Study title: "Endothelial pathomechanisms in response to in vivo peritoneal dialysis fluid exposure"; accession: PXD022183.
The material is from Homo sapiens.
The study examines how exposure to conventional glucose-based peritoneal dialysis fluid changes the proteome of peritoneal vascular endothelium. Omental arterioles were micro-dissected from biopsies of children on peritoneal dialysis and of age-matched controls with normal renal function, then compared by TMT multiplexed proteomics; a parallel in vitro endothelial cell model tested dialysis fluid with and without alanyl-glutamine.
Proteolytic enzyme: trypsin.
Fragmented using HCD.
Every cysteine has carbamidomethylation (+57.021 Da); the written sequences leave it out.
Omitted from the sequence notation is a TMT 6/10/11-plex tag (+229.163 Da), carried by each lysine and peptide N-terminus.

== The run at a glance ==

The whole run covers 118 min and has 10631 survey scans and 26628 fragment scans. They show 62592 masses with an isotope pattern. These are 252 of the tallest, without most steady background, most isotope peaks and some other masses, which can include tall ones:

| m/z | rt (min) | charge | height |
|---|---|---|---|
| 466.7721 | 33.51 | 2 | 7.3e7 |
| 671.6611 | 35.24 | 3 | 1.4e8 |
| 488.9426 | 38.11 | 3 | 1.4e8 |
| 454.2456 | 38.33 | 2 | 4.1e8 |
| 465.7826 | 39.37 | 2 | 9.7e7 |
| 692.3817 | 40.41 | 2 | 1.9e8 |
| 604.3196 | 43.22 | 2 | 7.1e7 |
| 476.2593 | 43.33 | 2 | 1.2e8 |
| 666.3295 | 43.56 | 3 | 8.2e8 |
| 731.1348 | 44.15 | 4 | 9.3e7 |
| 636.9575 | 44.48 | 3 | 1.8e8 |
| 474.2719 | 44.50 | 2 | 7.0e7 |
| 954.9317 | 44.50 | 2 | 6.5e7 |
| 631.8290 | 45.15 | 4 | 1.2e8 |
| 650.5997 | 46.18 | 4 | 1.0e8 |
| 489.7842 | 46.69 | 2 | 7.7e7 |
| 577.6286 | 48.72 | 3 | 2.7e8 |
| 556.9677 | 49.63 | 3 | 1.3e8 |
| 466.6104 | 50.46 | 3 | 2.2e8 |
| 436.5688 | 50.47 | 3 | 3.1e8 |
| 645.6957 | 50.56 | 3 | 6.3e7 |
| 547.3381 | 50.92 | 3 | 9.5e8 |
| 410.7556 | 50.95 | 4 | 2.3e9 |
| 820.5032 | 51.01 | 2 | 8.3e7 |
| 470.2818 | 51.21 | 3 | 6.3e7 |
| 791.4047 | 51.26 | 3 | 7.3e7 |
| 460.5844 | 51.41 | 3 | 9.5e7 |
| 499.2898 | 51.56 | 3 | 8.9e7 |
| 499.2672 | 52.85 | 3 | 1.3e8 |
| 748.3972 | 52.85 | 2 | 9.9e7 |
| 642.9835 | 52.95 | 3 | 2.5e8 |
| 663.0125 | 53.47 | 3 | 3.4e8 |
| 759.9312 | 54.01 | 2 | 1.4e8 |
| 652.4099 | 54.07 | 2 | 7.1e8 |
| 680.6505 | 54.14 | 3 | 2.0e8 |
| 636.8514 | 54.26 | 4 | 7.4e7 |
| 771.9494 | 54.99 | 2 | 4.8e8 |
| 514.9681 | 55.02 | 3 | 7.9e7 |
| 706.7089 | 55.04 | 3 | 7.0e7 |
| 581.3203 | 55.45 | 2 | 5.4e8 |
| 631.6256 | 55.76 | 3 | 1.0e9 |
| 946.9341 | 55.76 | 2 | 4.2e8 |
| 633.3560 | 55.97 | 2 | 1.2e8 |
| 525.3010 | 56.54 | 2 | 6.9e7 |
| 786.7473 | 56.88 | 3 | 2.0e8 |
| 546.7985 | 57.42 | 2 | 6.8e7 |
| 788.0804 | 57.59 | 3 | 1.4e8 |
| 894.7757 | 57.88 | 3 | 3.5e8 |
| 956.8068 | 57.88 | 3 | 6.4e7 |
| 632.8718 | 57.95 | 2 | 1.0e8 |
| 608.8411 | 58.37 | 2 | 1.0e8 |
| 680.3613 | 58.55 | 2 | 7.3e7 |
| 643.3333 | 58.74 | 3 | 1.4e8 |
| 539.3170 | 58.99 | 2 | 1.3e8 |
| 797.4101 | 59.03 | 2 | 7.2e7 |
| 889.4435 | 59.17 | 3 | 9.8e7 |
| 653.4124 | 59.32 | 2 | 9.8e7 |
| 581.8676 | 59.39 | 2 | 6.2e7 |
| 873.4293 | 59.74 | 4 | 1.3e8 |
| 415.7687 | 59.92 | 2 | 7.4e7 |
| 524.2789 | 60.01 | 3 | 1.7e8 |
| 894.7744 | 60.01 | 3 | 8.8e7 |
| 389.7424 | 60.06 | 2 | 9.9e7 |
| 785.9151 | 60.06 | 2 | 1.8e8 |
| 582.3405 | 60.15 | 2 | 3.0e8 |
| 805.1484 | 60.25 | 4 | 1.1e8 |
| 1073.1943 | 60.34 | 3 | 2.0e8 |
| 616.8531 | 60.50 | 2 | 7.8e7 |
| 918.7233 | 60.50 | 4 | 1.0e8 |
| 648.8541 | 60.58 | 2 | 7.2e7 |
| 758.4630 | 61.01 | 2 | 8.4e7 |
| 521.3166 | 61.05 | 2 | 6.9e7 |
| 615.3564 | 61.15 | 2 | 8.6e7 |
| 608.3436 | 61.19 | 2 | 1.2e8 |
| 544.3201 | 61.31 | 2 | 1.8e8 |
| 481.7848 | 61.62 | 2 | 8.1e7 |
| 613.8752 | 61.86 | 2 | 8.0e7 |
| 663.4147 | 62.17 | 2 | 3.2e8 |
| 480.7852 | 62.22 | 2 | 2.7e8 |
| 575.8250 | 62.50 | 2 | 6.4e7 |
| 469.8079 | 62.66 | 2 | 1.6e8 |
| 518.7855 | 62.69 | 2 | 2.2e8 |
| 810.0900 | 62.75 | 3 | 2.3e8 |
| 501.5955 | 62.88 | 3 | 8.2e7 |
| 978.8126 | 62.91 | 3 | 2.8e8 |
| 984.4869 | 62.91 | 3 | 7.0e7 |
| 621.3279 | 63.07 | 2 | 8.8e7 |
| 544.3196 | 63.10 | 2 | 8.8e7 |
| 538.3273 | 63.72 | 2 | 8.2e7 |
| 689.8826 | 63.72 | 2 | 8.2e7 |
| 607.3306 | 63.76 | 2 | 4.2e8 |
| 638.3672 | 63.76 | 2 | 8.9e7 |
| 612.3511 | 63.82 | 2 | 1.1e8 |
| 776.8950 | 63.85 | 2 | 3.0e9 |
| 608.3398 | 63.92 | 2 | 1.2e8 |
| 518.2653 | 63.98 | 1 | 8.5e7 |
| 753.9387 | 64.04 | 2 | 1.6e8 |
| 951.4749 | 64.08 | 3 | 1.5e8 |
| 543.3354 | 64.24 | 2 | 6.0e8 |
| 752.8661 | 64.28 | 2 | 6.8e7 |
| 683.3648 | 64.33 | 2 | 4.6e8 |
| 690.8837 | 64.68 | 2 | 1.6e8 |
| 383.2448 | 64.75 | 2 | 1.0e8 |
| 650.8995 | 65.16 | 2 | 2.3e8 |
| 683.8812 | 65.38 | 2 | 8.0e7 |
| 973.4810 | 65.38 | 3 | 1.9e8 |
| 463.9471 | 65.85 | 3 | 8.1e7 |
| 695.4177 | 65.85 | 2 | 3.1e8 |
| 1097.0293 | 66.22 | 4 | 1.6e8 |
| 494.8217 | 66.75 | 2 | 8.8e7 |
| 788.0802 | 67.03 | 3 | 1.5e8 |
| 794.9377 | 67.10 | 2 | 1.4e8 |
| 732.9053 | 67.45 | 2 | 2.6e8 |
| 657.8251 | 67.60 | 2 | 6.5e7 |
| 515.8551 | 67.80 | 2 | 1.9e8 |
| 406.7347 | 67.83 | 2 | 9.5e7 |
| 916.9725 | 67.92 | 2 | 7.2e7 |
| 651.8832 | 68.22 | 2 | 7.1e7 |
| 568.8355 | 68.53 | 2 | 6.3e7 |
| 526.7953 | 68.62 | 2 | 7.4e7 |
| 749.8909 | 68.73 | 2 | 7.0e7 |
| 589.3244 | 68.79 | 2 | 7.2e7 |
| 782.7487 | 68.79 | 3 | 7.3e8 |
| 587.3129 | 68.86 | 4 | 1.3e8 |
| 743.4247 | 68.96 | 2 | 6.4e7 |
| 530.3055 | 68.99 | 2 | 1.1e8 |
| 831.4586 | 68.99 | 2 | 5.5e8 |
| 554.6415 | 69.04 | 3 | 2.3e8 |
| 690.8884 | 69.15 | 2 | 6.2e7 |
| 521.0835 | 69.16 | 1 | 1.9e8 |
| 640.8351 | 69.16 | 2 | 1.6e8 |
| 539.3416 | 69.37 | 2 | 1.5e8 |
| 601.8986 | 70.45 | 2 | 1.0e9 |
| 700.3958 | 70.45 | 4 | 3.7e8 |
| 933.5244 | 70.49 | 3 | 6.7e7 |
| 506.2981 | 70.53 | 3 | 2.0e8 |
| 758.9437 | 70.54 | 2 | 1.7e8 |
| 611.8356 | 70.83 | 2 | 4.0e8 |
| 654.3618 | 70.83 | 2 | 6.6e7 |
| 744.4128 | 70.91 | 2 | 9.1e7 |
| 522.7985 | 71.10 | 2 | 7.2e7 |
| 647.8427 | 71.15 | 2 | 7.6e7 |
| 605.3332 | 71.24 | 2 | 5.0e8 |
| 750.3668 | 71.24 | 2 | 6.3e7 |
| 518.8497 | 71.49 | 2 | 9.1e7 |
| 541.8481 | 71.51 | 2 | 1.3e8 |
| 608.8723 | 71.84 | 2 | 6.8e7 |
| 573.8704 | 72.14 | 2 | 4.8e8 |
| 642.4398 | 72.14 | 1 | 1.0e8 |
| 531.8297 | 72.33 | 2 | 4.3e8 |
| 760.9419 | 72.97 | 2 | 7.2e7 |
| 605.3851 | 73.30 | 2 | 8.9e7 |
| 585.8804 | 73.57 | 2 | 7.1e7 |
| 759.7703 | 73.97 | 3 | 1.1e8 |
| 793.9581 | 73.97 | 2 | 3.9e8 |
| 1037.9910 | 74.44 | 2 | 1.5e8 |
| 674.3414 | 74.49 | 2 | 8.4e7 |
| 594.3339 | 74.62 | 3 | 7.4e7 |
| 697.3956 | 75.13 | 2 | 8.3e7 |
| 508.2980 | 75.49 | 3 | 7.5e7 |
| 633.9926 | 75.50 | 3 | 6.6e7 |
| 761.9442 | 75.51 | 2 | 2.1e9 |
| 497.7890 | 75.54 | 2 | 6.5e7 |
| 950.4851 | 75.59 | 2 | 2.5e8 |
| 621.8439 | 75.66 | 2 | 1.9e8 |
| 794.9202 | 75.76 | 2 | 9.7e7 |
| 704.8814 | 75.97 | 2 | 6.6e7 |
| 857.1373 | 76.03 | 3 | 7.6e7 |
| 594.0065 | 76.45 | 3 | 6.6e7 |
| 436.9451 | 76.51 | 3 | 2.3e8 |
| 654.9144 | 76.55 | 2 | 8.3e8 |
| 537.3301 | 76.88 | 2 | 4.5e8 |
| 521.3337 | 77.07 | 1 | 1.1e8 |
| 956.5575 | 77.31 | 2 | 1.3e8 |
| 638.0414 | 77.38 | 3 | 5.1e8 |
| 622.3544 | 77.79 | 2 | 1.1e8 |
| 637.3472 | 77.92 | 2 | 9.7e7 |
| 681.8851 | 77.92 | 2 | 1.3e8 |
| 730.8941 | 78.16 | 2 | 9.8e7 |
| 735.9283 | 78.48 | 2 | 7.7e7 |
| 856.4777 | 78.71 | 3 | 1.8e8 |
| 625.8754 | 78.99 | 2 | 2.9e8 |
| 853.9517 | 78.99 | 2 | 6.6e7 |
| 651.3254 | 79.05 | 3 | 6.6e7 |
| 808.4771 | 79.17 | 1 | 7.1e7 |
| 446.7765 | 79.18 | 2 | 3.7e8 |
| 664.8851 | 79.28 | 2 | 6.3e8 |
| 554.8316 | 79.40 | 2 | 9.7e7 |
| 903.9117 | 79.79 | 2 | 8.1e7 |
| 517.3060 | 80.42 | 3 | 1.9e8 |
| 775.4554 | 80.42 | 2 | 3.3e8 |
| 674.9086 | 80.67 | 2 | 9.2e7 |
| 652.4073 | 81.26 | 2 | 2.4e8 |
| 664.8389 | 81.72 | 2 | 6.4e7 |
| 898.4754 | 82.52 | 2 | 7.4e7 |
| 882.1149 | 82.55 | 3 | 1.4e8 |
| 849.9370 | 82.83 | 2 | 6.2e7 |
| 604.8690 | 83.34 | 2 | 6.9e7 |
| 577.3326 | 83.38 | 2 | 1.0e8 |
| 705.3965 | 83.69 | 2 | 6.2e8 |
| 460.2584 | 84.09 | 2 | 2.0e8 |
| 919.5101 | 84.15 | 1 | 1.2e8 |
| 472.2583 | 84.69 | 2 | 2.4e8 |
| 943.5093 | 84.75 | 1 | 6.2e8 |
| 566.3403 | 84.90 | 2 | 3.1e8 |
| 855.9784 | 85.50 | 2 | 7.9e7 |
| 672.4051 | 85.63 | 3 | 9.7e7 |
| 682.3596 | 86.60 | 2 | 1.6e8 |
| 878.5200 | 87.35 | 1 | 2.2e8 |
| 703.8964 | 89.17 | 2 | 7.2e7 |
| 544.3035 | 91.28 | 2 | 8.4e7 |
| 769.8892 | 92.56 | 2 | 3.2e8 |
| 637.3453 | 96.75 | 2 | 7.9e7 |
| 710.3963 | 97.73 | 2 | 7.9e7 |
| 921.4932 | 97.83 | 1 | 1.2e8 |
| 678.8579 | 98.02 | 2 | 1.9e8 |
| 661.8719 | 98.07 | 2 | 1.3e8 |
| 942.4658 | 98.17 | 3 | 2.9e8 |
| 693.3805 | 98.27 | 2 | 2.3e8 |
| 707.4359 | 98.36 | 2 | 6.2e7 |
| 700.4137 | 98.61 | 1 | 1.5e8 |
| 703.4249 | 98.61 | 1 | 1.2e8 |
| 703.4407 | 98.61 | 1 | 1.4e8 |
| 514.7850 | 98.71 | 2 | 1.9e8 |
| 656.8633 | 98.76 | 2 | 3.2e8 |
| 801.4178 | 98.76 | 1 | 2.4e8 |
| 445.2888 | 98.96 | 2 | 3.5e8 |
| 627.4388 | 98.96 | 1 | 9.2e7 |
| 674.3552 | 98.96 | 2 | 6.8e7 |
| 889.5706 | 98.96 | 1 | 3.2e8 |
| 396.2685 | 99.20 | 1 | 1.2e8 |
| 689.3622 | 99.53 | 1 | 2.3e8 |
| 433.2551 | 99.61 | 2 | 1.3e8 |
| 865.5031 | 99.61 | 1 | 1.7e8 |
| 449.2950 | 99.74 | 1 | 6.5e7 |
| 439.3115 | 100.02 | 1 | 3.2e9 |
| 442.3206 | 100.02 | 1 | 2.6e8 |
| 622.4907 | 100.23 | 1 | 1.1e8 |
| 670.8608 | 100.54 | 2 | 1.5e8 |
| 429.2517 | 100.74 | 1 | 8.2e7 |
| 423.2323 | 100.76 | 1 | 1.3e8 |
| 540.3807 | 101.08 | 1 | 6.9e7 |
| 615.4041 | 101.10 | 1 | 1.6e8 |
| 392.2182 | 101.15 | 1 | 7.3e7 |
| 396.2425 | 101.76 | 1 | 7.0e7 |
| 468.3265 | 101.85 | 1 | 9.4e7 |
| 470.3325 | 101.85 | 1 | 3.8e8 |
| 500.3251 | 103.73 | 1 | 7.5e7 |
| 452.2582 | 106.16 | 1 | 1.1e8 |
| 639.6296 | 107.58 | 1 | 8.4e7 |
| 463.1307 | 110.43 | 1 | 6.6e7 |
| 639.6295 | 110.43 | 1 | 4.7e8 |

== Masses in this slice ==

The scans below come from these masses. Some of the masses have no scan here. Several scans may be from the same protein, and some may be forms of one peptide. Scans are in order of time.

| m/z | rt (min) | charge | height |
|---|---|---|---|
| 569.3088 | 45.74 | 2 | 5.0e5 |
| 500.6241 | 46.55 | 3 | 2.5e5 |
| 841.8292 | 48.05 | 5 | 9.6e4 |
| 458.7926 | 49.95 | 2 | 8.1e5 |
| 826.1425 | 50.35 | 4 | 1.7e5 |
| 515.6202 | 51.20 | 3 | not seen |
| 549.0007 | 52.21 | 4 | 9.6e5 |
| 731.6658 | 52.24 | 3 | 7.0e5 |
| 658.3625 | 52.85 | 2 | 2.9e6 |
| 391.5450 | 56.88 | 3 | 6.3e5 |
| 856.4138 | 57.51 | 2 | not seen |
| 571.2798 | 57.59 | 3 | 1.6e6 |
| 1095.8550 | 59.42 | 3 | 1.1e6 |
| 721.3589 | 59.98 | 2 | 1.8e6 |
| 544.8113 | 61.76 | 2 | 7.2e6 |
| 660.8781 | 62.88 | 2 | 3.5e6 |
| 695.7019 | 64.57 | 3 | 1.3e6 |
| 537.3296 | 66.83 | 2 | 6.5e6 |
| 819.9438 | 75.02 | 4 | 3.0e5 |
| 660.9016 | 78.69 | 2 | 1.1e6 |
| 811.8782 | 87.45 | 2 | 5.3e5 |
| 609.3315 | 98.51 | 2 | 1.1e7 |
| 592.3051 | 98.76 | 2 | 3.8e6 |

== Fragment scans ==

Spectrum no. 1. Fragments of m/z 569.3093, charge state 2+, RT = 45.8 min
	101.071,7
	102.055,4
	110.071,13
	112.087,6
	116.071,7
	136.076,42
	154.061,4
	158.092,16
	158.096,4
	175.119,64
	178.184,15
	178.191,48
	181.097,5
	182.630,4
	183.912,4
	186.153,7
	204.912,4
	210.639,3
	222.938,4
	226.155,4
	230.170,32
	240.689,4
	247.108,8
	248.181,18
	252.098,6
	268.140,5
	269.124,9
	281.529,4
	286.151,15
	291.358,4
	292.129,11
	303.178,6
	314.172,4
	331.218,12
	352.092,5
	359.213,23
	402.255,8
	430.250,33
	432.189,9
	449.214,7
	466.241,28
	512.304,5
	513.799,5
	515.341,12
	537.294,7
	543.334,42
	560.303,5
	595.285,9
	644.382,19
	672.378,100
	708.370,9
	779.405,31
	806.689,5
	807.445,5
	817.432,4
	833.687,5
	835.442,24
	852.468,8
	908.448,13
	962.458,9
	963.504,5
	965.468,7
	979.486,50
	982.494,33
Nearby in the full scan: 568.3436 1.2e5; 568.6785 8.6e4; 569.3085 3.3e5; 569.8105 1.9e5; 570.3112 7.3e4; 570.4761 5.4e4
Fragment matches: 672.378 (b4) | 175.119 (y1) | 136.076 (imm. Y) | 543.334 (b3) | 430.250 (b2) | 230.170 (intact tag) | 779.405 (y6) | 466.241 (y3) | 835.442 (b5) | 359.213 (b1) | 644.382 (a4) | 158.092 (y1-NH3) | 286.151 (y2-NH3) | 515.341 (a3) | 331.218 (a1) | 292.129 (YQ internal) | 708.370 (y5) | 595.285 (y4) | 402.255 (a2) | 449.214 (y3-NH3) | 101.071 (imm. Q) | 112.087 (imm. R-NH3) | 303.178 (y2) | 963.504 (b6) | 807.445 (a5) | 560.303 (precursor-H2O 2+) | 102.055 (imm. E) | 817.432 (b5-H2O) | 314.172 (ALE internal)
Hits: {"EALEYQR": "99%"}

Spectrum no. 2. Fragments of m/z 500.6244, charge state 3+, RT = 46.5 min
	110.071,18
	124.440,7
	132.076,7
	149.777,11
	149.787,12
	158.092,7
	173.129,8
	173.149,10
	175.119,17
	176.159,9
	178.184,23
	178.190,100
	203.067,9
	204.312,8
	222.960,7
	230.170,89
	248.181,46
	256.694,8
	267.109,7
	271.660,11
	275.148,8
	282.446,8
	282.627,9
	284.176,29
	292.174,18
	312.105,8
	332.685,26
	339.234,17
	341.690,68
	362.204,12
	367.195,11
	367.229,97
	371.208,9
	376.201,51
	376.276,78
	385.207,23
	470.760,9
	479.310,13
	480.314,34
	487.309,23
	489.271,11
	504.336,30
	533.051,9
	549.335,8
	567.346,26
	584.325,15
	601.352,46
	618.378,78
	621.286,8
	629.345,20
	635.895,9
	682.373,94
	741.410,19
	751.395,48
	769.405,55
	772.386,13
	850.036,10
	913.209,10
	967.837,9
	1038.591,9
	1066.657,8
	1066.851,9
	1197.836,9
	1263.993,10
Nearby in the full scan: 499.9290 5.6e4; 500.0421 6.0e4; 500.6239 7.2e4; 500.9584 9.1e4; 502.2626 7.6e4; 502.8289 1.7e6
Fragment matches: 367.229 (b1) | 682.373 (b4) | 230.170 (intact tag) | 376.276 (y1) | 618.378 (y3) | 341.690 (b4 2+) | 769.405 (b5) | 376.201 (b5-H2O 2+) | 751.395 (b5-H2O) | 601.352 (y3-NH3) | 480.314 (b2) | 504.336 (y2) | 284.176 (b3 2+) | 332.685 (b4-H2O 2+) | 567.346 (b3) | 385.207 (b5 2+) | 487.309 (y2-NH3) | 741.410 (a5) | 110.071 (imm. H) | 339.234 (a1) | 203.067 (SD internal) | 549.335 (b3-H2O)
Hits: {"HLSDSINQK": "99%"}

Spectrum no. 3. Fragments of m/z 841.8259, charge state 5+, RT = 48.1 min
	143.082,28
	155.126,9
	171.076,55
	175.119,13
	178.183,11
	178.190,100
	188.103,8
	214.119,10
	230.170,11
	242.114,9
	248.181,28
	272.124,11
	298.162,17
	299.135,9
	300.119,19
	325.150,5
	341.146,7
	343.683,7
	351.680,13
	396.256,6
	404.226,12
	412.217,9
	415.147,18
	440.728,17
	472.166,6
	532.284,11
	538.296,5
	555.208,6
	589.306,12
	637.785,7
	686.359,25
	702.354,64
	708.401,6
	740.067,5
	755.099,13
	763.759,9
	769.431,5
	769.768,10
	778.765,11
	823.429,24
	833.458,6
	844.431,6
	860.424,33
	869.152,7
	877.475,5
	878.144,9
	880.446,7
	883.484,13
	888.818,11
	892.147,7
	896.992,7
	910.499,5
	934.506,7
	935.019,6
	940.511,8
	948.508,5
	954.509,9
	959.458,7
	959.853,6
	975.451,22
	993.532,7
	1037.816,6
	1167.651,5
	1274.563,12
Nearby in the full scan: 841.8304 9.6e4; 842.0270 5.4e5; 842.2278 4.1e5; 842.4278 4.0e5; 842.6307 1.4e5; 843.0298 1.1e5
Fragment matches: nothing assigned
Hits: not identified

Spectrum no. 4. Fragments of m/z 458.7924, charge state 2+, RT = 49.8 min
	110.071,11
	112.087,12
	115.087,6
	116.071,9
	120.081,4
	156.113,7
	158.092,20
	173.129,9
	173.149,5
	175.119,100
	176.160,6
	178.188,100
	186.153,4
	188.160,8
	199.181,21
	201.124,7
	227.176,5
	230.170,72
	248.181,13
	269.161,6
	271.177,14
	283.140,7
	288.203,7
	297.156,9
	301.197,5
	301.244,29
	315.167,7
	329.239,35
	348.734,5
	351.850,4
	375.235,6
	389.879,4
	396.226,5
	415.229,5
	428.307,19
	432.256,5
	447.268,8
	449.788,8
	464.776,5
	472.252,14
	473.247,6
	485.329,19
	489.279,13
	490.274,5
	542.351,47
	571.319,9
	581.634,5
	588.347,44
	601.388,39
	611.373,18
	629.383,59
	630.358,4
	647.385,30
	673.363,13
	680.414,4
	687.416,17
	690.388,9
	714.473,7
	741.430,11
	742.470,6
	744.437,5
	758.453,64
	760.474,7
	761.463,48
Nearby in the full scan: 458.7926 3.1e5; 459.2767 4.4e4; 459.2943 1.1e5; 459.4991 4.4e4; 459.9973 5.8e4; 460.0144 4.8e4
Fragment matches: 175.119 (y1) | 230.170 (intact tag) | 629.383 (b5) | 542.351 (b4) | 588.347 (y6) | 601.388 (a5) | 329.239 (b1) | 301.244 (a1) | 158.092 (y1-NH3) | 428.307 (b2) | 485.329 (b3) | 611.373 (b5-H2O) | 472.252 (y5-NH3) | 271.177 (y2-NH3) | 489.279 (y5) | 112.087 (imm. R-NH3) | 173.129 (SL-CO internal) | 571.319 (y6-NH3) | 449.788 (precursor-H2O 2+) | 201.124 (SL internal) | 714.473 (a6) | 288.203 (y2) | 315.167 (GGSL internal) | 742.470 (b6) | 375.235 (y3) | 415.229 (y4-NH3) | 432.256 (y4)
Hits: {"VVGGSLR": "99%"}

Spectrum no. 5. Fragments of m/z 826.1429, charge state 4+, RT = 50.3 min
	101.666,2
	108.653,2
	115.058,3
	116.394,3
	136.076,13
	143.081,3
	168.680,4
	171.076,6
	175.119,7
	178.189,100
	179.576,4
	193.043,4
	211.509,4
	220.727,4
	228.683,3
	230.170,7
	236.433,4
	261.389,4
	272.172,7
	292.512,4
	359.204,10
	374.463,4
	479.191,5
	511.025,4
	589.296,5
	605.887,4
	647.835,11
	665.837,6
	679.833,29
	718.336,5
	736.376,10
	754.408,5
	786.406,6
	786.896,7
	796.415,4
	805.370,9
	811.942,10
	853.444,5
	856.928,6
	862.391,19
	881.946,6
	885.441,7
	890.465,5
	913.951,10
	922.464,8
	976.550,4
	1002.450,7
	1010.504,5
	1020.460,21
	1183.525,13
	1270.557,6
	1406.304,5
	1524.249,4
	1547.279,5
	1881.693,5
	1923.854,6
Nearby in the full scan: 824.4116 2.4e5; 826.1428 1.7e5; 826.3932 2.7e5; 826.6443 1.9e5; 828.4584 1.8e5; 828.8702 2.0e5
Fragment matches: 679.833 (b10 2+) | 1020.460 (y10) | 862.391 (y8) | 1183.525 (y11) | 136.076 (imm. Y) | 736.376 (b11 2+) | 359.204 (y3) | 805.370 (y7) | 786.896 (b12 2+) | 175.119 (y1) | 230.170 (intact tag) | 272.172 (y2) | 1002.450 (y10-H2O) | 1270.557 (y12) | 589.296 (y5) | 718.336 (y6)
Hits: {"MELERP[Oxidation]GGNEITRGGSTSYGTGSETESPR via the M+1 peak": "65%", "M[Oxidation]ELERPGGNEITRGGSTSYGTGSETESPR via the M+1 peak": "20%", "another sequence or form": "15%"}
Too few site-determining ions to place the modification firmly.

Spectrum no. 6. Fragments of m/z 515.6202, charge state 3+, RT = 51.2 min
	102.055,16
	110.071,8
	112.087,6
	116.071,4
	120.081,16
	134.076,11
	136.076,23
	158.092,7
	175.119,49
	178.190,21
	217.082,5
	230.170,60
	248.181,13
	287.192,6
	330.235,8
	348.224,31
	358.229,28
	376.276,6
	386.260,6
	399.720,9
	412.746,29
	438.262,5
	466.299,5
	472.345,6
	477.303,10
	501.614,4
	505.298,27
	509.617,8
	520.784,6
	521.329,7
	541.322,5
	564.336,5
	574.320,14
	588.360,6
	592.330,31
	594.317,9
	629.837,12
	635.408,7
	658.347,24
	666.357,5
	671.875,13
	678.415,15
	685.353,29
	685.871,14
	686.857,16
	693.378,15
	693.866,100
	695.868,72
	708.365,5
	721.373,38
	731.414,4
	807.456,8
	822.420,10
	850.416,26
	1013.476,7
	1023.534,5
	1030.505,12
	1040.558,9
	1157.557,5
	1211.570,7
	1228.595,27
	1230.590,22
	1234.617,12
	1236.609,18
Fragment matches: 230.170 (intact tag) | 175.119 (y1) | 721.373 (b5) | 348.224 (y3 2+) | 592.330 (b4) | 412.746 (y4 2+) | 358.229 (b2) | 505.298 (b3) | 850.416 (b6) | 136.076 (imm. Y) | 120.081 (imm. F) | 102.055 (imm. E) | 678.415 (y3-NH3) | 693.378 (a5) | 574.320 (b4-H2O) | 685.871 (b8 2+) | 629.837 (y8 2+) | 477.303 (a3) | 822.420 (a6) | 1040.558 (y6) | 594.317 (y7 2+) | 807.456 (y4-NH3) | 509.617 (precursor-H2O 3+) | 330.235 (a2) | 521.329 (YK internal) | 1013.476 (b7) | 158.092 (y1-NH3) | 520.784 (y6 2+) | 287.192 (b1) | 112.087 (imm. R-NH3) | 1023.534 (y6-NH3) | 564.336 (a4) | 217.082 (SE internal)
Hits: {"GAFSEEYKR": "99%"}

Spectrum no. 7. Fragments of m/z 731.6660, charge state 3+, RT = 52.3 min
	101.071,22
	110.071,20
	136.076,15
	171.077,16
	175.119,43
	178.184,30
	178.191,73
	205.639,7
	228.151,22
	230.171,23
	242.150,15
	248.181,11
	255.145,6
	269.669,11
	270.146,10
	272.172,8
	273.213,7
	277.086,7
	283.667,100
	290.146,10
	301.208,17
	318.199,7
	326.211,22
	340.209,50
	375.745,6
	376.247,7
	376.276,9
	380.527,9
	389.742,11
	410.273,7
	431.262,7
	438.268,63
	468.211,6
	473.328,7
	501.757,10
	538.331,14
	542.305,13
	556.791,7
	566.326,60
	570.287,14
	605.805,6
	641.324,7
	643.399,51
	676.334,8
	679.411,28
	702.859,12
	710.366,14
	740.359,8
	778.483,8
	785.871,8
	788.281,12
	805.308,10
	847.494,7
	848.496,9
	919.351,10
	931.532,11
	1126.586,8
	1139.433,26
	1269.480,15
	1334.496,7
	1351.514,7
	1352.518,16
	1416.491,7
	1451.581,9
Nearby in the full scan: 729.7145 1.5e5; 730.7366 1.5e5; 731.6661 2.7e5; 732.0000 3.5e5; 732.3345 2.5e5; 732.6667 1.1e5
Fragment matches: 283.667 (b3 2+) | 438.268 (b2) | 566.326 (b3) | 340.209 (b4 2+) | 175.119 (y1) | 679.411 (b4) | 1139.433 (y8) | 230.171 (intact tag) | 101.071 (imm. Q) | 110.071 (imm. H) | 301.208 (b1) | 242.150 (QL internal) | 136.076 (imm. Y) | 538.331 (a3) | 788.281 (y5-NH3) | 389.742 (b5 2+) | 290.146 (y2) | 919.351 (y6) | 805.308 (y5) | 778.483 (b5) | 1351.514 (y10-CH4SO) | 273.213 (a1) | 410.273 (a2) | 277.086 (M[Oxidation]E internal)
Hits: {"AHQLVM[Oxidation]EGYNW[Dioxidation]CHDR": "90%"}

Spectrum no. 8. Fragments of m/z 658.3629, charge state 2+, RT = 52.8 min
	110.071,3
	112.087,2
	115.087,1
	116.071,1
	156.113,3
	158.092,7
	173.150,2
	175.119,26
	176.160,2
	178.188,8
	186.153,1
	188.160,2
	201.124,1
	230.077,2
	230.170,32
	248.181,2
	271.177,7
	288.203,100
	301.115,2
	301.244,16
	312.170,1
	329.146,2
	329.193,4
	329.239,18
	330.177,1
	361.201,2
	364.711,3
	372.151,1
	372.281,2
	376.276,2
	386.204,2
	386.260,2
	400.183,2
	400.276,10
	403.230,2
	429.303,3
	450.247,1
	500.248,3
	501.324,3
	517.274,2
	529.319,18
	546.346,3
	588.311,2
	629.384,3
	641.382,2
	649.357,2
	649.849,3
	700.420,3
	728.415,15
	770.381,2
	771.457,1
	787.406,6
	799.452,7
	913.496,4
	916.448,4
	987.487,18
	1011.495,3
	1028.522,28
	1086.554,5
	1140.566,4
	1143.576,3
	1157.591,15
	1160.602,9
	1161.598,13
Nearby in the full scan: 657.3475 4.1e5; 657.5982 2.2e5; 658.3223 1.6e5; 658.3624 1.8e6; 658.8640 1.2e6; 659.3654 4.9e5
Fragment matches: 288.203 (y2) | 230.170 (intact tag) | 1028.522 (b8) | 175.119 (y1) | 987.487 (y9) | 329.239 (b1) | 529.319 (b3) | 301.244 (a1) | 728.415 (b5) | 400.276 (b2) | 271.177 (y2-NH3) | 799.452 (b6) | 158.092 (y1-NH3) | 787.406 (y7) | 913.496 (b7) | 916.448 (y8) | 1011.495 (b8-NH3) | 700.420 (a5) | 501.324 (a3) | 649.849 (precursor-NH3 2+) | 500.248 (y4-NH3) | 329.146 (AEQ internal) | 770.381 (y7-NH3) | 386.204 (y3-NH3) | 301.115 (AND internal) | 230.077 (ND internal) | 372.281 (a2) | 400.183 (AEQA internal) | 112.087 (imm. R-NH3) | 588.311 (y5) | 403.230 (y3) | 517.274 (y4) | 649.357 (precursor-H2O 2+) | 330.177 (y6 2+) | 372.151 (AAND internal) | 771.457 (a6)
Hits: {"VAEQAANDLR": "99%"}

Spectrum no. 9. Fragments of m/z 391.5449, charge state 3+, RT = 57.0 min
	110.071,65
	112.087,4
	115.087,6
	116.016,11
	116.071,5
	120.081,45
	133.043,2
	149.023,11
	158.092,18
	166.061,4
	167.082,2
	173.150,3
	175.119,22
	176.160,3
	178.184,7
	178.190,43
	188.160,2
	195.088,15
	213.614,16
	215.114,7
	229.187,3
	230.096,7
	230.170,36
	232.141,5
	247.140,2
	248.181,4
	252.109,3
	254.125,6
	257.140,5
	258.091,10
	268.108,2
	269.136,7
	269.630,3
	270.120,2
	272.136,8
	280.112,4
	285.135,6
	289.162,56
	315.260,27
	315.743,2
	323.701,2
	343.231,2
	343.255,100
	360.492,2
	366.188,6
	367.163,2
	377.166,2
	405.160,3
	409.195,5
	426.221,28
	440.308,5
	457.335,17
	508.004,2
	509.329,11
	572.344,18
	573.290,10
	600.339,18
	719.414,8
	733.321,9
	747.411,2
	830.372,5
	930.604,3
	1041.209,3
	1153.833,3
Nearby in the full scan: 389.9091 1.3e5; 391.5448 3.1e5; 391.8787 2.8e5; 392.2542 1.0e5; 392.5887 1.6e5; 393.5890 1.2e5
Fragment matches: 343.255 (b1) | 110.071 (imm. H) | 289.162 (y3) | 120.081 (imm. F) | 230.170 (intact tag) | 426.221 (y4) | 315.260 (a1) | 175.119 (y1) | 600.339 (b3) | 158.092 (y1-NH3) | 572.344 (a3) | 213.614 (y4 2+) | 195.088 (HG internal) | 573.290 (y5) | 258.091 (PC internal) | 733.321 (y6) | 272.136 (y3-NH3) | 719.414 (a4) | 230.096 (PC-CO internal) | 215.114 (y2-NH3) | 285.135 (FH internal) | 257.140 (FH-CO internal) | 440.308 (b2) | 409.195 (y4-NH3) | 232.141 (y2) | 830.372 (y7) | 112.087 (imm. R-NH3) | 405.160 (PCF internal) | 252.109 (HGG internal) | 133.043 (imm. C(cam)) | 367.163 (y6 2+) | 747.411 (b4)
Hits: {"LPCFHGGR": "99%"}

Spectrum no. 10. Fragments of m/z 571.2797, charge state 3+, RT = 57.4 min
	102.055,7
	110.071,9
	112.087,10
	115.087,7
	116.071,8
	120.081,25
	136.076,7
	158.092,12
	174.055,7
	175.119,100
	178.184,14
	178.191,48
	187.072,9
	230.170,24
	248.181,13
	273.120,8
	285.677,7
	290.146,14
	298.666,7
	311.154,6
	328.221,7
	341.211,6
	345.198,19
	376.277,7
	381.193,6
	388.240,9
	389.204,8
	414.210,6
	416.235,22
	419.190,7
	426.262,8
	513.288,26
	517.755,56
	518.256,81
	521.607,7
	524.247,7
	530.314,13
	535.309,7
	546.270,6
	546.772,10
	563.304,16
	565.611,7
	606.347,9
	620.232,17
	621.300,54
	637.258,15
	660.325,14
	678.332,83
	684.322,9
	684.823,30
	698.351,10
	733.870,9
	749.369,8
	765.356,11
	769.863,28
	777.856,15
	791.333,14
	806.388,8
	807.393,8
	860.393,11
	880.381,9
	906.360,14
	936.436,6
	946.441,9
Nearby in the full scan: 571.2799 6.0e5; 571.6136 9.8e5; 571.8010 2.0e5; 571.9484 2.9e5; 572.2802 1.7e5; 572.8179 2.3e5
Fragment matches: 175.119 (y1) | 678.332 (b4) | 517.755 (y9 2+) | 621.300 (y5) | 120.081 (imm. F) | 230.170 (intact tag) | 416.235 (b2) | 345.198 (b1) | 563.304 (b3) | 290.146 (y2) | 660.325 (b4-H2O) | 158.092 (y1-NH3) | 112.087 (imm. R-NH3) | 684.322 (y12 2+) | 187.072 (DA internal) | 388.240 (a2) | 946.441 (y8-NH3) | 749.369 (b5) | 273.120 (y2-NH3) | 807.393 (b6 13C) | 806.388 (b6) | 389.204 (y6 2+) | 535.309 (a3) | 102.055 (imm. E) | 565.611 (precursor-NH3 3+) | 524.247 (y4) | 311.154 (y5 2+) | 414.210 (AGER internal) | 546.270 (b8 2+)
Hits: {"DAFDAGERPSFDR": "99%"}

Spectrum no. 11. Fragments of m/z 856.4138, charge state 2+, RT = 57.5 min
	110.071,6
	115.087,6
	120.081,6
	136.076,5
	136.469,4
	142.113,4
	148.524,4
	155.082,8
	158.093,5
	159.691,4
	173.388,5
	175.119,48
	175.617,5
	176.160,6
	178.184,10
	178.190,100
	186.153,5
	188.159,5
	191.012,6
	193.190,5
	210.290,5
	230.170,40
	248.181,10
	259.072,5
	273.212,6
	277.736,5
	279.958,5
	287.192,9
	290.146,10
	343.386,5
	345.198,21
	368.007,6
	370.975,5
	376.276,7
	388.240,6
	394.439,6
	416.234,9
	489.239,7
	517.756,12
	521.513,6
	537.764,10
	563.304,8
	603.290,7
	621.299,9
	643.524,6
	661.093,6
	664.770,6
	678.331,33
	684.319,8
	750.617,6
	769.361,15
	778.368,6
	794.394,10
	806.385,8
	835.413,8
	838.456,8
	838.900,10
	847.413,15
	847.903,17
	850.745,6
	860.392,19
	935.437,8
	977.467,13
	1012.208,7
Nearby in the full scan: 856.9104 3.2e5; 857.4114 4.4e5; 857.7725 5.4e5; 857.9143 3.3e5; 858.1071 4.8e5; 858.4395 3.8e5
The same neutral mass as scan 10, in a different charge state and at about the same time. Shared peaks include scan 10's b3, b4, b6, y1, y2, y5, y9 2+ and y12 2+.
Fragment matches: 175.119 (y1) | 230.170 (intact tag) | 678.331 (b4) | 345.198 (b1) | 847.903 (precursor-NH3 2+) | 769.361 (b12 2+) | 847.413 (precursor-H2O 2+) | 517.756 (y9 2+) | 290.146 (y2) | 416.234 (b2) | 621.299 (y5) | 684.319 (y12 2+) | 563.304 (b3) | 806.385 (b6) | 935.437 (b7) | 603.290 (y5-H2O) | 120.081 (imm. F) | 388.240 (a2) | 158.093 (y1-NH3)
Hits: {"DAFDAGERPSFDR": "99%"}

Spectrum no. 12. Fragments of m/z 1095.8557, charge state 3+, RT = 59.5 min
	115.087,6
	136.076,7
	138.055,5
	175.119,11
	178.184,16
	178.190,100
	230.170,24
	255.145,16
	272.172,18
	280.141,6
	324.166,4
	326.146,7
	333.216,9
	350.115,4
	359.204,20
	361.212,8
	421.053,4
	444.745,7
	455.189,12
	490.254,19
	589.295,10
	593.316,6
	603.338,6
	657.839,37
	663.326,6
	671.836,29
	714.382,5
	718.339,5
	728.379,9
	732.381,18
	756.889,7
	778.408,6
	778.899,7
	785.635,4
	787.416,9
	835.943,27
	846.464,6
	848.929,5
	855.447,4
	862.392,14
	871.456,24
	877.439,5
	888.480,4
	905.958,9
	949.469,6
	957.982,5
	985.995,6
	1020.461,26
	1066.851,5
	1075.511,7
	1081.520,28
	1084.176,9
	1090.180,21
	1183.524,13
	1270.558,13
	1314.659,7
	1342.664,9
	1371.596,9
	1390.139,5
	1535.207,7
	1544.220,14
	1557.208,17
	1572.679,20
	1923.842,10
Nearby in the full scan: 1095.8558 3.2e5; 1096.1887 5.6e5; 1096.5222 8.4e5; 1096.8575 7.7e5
Fragment matches: 671.836 (b10 2+) | 1020.461 (y10) | 230.170 (intact tag) | 871.456 (b5-NH3) | 359.204 (y3) | 1572.679 (y16) | 490.254 (b2) | 732.381 (b4) | 272.172 (y2) | 255.145 (y2-NH3) | 862.392 (y8) | 1270.558 (y12) | 1183.524 (y11) | 455.189 (PGGNE internal) | 175.119 (y1) | 589.295 (y5) | 1342.664 (b10) | 333.216 (a1) | 1371.596 (y13) | 728.379 (b11 2+) | 361.212 (b1) | 444.745 (b5 2+) | 778.899 (b12 2+) | 326.146 (PGGN internal) | 136.076 (imm. Y) | 603.338 (b3) | 663.326 (b10-NH3 2+) | 718.339 (y6) | 888.480 (b5)
Hits: {"MELERPGGNEITRGGSTSYGTGSETESPR via the M+1 peak": "90%"}

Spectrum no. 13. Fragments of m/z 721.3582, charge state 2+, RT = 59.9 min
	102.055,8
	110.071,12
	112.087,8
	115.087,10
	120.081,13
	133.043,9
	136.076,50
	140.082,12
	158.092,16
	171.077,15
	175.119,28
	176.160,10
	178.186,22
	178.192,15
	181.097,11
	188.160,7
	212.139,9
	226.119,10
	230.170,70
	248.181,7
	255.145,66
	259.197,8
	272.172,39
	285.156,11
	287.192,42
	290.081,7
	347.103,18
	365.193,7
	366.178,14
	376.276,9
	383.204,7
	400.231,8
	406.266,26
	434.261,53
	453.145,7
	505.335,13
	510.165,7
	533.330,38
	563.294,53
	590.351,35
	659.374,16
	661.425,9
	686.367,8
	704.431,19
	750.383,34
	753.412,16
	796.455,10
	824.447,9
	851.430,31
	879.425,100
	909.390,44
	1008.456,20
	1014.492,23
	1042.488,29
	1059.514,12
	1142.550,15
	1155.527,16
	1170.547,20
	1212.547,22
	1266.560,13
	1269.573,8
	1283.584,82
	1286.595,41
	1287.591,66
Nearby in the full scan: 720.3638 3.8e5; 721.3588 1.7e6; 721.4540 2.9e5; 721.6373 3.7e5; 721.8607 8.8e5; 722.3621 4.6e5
Fragment matches: 879.425 (b6) | 230.170 (intact tag) | 255.145 (y2-NH3) | 434.261 (b2) | 563.294 (y4) | 136.076 (imm. Y) | 909.390 (y7) | 287.192 (b1) | 272.172 (y2) | 533.330 (b3) | 590.351 (b4) | 750.383 (b5) | 851.430 (a6) | 1042.488 (b7) | 175.119 (y1) | 406.266 (a2) | 1014.492 (a7) | 1008.456 (y8) | 1170.547 (b8) | 347.103 (GCE internal) | 158.092 (y1-NH3) | 1155.527 (y9) | 1142.550 (a8) | 505.335 (a3) | 120.081 (imm. F) | 226.119 (QP internal) | 133.043 (imm. C(cam)) | 259.197 (a1) | 400.231 (y3) | 102.055 (imm. E) | 112.087 (imm. R-NH3) | 290.081 (CE internal) | 510.165 (GCEY internal) | 453.145 (CEY internal) | 383.204 (y3-NH3)
Hits: {"GFVGCEYQPR": "99%"}

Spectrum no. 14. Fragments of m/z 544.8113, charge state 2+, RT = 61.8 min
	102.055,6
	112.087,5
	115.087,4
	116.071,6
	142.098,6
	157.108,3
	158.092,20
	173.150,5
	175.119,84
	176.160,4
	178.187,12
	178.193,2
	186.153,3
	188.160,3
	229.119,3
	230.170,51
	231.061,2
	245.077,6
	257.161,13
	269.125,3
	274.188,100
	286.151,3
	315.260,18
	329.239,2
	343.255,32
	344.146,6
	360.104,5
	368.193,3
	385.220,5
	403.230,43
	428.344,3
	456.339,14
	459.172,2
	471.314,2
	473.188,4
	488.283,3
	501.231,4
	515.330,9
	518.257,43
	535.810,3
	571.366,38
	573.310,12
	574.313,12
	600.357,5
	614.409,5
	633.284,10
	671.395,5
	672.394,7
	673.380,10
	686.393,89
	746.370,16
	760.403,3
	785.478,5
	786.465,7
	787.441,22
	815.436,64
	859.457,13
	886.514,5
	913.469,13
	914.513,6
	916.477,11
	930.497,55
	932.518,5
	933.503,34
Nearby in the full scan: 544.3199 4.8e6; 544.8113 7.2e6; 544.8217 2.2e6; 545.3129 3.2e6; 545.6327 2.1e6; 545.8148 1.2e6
Fragment matches: 274.188 (y2) | 686.393 (b4) | 175.119 (y1) | 815.436 (b5) | 230.170 (intact tag) | 518.257 (y4) | 403.230 (y3) | 571.366 (b3) | 343.255 (b1) | 787.441 (a5) | 158.092 (y1-NH3) | 315.260 (a1) | 746.370 (y6) | 456.339 (b2) | 257.161 (y2-NH3) | 633.284 (y5) | 102.055 (imm. E) | 914.513 (b6) | 245.077 (DE internal) | 344.146 (IDD internal) | 360.104 (DDE internal) | 886.514 (a6) | 385.220 (y3-H2O) | 112.087 (imm. R-NH3) | 473.188 (IDDE internal) | 501.231 (y4-NH3) | 535.810 (precursor-H2O 2+) | 157.108 (y1-H2O) | 428.344 (a2) | 229.119 (ID internal) | 231.061 (DD internal) | 459.172 (DDEV internal)
Hits: {"LIDDEVR": "99%"}

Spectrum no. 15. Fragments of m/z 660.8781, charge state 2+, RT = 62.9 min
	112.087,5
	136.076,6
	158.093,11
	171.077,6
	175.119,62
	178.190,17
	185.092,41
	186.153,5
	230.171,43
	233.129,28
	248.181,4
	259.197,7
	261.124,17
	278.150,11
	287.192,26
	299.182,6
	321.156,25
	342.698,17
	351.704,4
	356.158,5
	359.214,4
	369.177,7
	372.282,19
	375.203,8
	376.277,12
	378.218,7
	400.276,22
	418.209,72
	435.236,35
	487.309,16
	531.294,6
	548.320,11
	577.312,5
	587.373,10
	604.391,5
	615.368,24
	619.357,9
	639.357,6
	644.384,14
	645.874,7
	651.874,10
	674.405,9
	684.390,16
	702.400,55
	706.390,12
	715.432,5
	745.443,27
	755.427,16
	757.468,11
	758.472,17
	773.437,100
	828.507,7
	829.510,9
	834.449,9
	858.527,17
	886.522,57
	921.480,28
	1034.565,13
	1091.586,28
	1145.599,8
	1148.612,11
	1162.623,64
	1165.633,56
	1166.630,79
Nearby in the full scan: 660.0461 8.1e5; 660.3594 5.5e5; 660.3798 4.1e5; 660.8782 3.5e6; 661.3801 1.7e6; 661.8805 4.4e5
Fragment matches: 773.437 (b6) | 418.209 (y3-NH3) | 175.119 (y1) | 886.522 (b7) | 702.400 (b5) | 230.171 (intact tag) | 435.236 (y3) | 233.129 (PY-CO internal) | 921.480 (y8) | 745.443 (a6) | 287.192 (b1) | 321.156 (y2-NH3) | 615.368 (b4) | 400.276 (b2) | 372.282 (a2) | 261.124 (PY internal) | 858.527 (a7) | 684.390 (b5-H2O) | 755.427 (b6-H2O) | 487.309 (b3) | 1034.565 (y9) | 706.390 (y6) | 158.093 (y1-NH3) | 548.320 (y4) | 651.874 (precursor-H2O 2+) | 587.373 (a4) | 619.357 (y5) | 834.449 (y7) | 674.405 (a5) | 259.197 (a1) | 136.076 (imm. Y) | 531.294 (y4-NH3) | 112.087 (imm. R-NH3)
Hits: {"GLSQSALPYR": "99%"}

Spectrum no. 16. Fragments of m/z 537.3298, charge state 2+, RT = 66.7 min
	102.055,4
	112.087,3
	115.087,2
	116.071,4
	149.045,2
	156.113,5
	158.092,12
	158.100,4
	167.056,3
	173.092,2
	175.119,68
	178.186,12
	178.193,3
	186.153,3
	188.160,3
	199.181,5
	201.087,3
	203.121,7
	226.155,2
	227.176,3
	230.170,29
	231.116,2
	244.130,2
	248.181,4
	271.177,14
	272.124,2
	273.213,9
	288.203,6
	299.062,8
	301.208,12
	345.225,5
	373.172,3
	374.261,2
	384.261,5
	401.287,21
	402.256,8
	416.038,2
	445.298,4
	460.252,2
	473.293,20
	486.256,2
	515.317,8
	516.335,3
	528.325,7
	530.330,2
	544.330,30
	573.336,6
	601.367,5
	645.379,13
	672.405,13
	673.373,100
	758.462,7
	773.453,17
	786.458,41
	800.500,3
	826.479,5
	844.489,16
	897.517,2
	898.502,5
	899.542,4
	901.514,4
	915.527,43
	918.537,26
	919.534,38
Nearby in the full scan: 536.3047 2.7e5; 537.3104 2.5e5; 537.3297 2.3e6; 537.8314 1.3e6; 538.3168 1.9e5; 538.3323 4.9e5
Fragment matches: 673.373 (b5) | 175.119 (y1) | 786.458 (b6) | 544.330 (b4) | 230.170 (intact tag) | 401.287 (y3) | 473.293 (b3) | 773.453 (y7) | 271.177 (y2-NH3) | 672.405 (y6) | 645.379 (a5) | 301.208 (b1) | 158.092 (y1-NH3) | 273.213 (a1) | 402.256 (b2) | 758.462 (a6) | 528.325 (precursor-H2O 2+) | 288.203 (y2) | 601.367 (y5) | 384.261 (y3-NH3) | 199.181 (LL-CO internal) | 899.542 (b7) | 445.298 (a3) | 102.055 (imm. E) | 516.335 (a4) | 227.176 (LL internal) | 373.172 (TAAE internal) | 112.087 (imm. R-NH3) | 201.087 (AE internal) | 272.124 (AAE internal) | 530.330 (y4) | 244.130 (TAA internal) | 374.261 (a2) | 173.092 (TA internal)
Hits: {"ATAAELLR": "99%"}

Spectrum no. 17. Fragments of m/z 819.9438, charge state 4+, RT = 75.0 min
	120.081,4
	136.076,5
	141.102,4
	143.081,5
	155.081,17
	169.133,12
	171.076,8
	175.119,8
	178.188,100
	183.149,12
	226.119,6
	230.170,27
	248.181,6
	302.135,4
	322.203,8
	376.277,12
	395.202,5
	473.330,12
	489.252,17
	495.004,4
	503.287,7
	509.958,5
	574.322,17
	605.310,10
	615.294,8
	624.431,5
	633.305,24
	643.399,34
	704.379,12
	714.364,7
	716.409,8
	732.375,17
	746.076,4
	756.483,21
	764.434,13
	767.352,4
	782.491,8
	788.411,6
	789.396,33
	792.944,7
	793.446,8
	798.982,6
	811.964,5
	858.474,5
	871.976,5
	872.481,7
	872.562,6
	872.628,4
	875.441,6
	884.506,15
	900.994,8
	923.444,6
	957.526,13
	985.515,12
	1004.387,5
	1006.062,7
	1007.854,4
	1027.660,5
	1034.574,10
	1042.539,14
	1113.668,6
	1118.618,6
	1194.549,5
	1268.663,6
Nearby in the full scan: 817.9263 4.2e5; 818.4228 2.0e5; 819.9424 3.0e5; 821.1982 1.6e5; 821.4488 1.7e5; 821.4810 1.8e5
Fragment matches: nothing assigned
Hits: no peptide assigned

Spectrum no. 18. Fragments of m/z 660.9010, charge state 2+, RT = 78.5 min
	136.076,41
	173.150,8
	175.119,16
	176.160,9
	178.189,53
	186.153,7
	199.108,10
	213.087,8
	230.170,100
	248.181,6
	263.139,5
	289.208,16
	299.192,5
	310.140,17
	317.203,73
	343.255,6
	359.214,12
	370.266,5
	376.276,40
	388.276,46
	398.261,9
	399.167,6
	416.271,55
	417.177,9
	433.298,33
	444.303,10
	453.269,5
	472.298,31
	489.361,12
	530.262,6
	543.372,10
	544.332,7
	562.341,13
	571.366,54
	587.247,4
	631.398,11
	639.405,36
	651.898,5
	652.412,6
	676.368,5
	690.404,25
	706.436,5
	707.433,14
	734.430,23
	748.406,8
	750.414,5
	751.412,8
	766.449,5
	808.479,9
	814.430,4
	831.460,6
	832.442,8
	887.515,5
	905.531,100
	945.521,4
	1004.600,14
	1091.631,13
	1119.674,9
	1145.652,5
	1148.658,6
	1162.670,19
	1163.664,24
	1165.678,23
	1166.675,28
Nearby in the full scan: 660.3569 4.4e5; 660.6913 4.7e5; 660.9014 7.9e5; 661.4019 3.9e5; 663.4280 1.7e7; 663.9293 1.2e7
Fragment matches: 905.531 (y5) | 230.170 (intact tag) | 317.203 (b1) | 416.271 (b2) | 388.276 (a2) | 376.276 (y1) | 690.404 (y3-NH3) | 289.208 (a1) | 1004.600 (y6) | 707.433 (y3) | 489.361 (y2) | 808.479 (y4) | 398.261 (b2-H2O) | 417.177 (PTW[Dioxidation] internal) | 832.442 (b5) | 530.262 (PTW[Dioxidation]L internal) | 399.167 (PTW[Dioxidation]-H2O internal) | 453.269 (y5 2+) | 651.898 (precursor-H2O 2+) | 887.515 (y5-H2O) | 945.521 (b6) | 814.430 (b5-H2O)
Hits: {"SVPTW[Dioxidation]LK": "90%"}

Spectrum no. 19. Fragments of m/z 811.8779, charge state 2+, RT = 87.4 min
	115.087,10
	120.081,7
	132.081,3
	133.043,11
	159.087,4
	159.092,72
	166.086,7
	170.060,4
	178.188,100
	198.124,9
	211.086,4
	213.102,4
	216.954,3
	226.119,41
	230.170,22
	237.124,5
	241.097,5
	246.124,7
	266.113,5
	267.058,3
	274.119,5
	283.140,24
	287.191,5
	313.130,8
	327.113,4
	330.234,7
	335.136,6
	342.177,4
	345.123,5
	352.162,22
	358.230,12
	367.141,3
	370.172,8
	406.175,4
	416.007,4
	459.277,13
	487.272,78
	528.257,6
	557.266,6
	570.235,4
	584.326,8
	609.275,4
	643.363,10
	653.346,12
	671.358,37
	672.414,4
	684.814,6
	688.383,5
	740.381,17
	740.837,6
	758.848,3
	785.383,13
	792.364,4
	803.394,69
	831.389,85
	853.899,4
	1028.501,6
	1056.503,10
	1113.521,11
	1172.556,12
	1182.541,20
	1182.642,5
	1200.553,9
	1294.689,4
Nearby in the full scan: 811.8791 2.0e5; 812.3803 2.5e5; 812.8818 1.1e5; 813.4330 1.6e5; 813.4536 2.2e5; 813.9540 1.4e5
Fragment matches: 831.389 (b6) | 487.272 (b3) | 159.092 (imm. W) | 803.394 (a6) | 226.119 (PQ internal) | 671.358 (b5) | 283.140 (PQG internal) | 230.170 (intact tag) | 1182.541 (b10-H2O) | 459.277 (a3) | 653.346 (b5-H2O) | 358.230 (b2) | 1172.556 (a10) | 133.043 (imm. C(cam)) | 1113.521 (b9) | 643.363 (a5) | 1056.503 (b8) | 1200.553 (b10) | 198.124 (PQ-CO internal) | 370.172 (PQGS internal) | 584.326 (b4) | 246.124 (SW-CO internal) | 120.081 (imm. F) | 166.086 (y1) | 330.234 (a2) | 1028.501 (a8) | 345.123 (PSC internal) | 274.119 (SW internal) | 287.191 (b1) | 237.124 (y2) | 792.364 (y7) | 327.113 (PSC-H2O internal) | 570.235 (PSCPQ internal)
Hits: {"GAEPSCPQGSWAF": "99%"}

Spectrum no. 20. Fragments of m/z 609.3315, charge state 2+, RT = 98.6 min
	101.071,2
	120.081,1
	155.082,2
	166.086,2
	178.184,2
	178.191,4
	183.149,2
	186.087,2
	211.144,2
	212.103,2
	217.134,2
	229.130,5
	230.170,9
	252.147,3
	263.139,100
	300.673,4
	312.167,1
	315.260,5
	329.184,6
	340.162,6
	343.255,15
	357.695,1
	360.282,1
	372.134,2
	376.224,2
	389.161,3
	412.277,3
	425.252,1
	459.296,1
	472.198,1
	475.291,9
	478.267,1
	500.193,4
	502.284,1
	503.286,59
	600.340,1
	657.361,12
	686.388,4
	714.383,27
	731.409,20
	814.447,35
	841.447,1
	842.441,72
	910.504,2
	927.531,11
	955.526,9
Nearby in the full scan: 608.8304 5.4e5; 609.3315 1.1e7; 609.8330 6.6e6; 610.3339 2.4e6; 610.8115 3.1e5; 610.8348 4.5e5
Fragment matches: 263.139 (y2) | 842.441 (b6) | 503.286 (b2) | 814.447 (a6) | 714.383 (b5) | 343.255 (b1) | 657.361 (b4) | 927.531 (a7) | 230.170 (intact tag) | 955.526 (b7) | 475.291 (a2) | 340.162 (PGGQ internal) | 315.260 (a1) | 686.388 (a5) | 186.087 (GQ internal) | 166.086 (y1) | 101.071 (imm. Q) | 183.149 (LP-CO internal) | 372.134 (CPGG internal) | 376.224 (y3) | 212.103 (PGG internal) | 155.082 (PG internal) | 211.144 (LP internal) | 120.081 (imm. F) | 600.340 (b3)
Hits: {"LCPGGQLPF": "99%"}

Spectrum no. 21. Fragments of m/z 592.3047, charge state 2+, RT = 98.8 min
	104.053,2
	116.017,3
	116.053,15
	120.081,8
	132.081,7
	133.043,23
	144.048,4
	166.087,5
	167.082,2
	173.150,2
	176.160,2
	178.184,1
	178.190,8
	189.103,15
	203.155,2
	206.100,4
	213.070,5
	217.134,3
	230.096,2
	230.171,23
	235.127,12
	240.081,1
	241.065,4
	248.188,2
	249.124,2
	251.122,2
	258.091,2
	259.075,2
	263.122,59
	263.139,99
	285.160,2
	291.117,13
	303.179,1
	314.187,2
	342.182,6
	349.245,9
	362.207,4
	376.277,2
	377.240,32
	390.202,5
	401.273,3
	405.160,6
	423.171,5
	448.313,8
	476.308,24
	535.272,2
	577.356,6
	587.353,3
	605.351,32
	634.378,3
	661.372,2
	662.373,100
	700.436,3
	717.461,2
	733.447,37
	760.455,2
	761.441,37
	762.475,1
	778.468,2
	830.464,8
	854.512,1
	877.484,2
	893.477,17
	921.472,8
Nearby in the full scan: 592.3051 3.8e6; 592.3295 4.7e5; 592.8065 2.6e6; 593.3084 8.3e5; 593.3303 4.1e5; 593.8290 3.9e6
Fragment matches: 662.373 (b4) | 263.139 (y2) | 733.447 (a5) | 761.441 (b5) | 605.351 (b3) | 377.240 (b1) | 476.308 (b2) | 133.043 (imm. C(cam)) | 230.171 (intact tag) | 893.477 (a6) | 349.245 (a1) | 448.313 (a2) | 921.472 (b6) | 120.081 (imm. F) | 577.356 (a3) | 405.160 (y3-H2O) | 423.171 (y3) | 166.087 (y1) | 634.378 (a4) | 258.091 (CP internal) | 230.096 (CP-CO internal)
Hits: {"FVEGVCPF": "99%"}

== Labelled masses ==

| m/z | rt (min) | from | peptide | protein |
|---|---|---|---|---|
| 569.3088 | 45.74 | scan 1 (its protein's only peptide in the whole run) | EALEYQR | SMARCC2 (rests on one peptide) |
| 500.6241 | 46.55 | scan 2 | HLSDSINQK | AFG3L2 |
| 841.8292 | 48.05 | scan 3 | unlabelled | - |
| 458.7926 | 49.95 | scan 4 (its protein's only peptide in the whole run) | VVGGSLR | PTPN1 (rests on one peptide) |
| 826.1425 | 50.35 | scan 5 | MELERP[Oxidation]GGNEITRGGSTSYGTGSETESPR via the M+1 peak (site uncertain) | FGA |
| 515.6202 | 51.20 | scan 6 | GAFSEEYKR | CNP |
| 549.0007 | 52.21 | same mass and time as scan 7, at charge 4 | AHQLVM[Oxidation]EGYNW[Dioxidation]CHDR | PPP2CA (or a close relative) |
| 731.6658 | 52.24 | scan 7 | AHQLVM[Oxidation]EGYNW[Dioxidation]CHDR | PPP2CA (or a close relative) |
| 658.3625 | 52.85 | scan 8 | VAEQAANDLR | MYH14 |
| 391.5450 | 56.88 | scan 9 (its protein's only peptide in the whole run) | LPCFHGGR | CNTNAP1 (rests on one peptide) |
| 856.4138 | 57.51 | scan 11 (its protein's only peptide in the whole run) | DAFDAGERPSFDR | ARHGAP25 (rests on one peptide) |
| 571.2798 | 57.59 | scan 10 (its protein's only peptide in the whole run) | DAFDAGERPSFDR | ARHGAP25 (rests on one peptide) |
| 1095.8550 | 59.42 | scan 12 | MELERPGGNEITRGGSTSYGTGSETESPR via the M+1 peak | FGA |
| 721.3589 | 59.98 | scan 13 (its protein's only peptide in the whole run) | GFVGCEYQPR | HYI (rests on one peptide) |
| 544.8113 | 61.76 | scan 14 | LIDDEVR | AFG3L2 |
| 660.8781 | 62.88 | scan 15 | GLSQSALPYR | RPS13 |
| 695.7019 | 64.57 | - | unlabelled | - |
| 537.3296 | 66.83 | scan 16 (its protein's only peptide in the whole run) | ATAAELLR | RDH14 (rests on one peptide) |
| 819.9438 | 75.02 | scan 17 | unlabelled | - |
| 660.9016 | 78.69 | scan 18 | SVPTW[Dioxidation]LK | RPS13 |
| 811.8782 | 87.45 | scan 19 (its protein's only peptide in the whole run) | GAEPSCPQGSWAF | TBC1D17 (rests on one peptide) |
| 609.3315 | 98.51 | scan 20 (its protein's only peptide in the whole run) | LCPGGQLPF | CLIC1 (rests on one peptide) |
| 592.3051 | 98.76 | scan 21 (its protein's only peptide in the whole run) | FVEGVCPF | MARS1 (rests on one peptide) |

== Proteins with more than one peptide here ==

- Scans 2 and 14: 2 peptides of Mitochondrial inner membrane m-AAA protease component AFG3L2 (AFG3L2, Q9Y4W6). These scans cover residues 535-543 and 696-702 of its 797 residues.
- Scans 15 and 18: 2 peptides of Small ribosomal subunit protein uS15 (RPS13, P62277). These scans cover residues 10-19 and 21-27 of its 151 residues.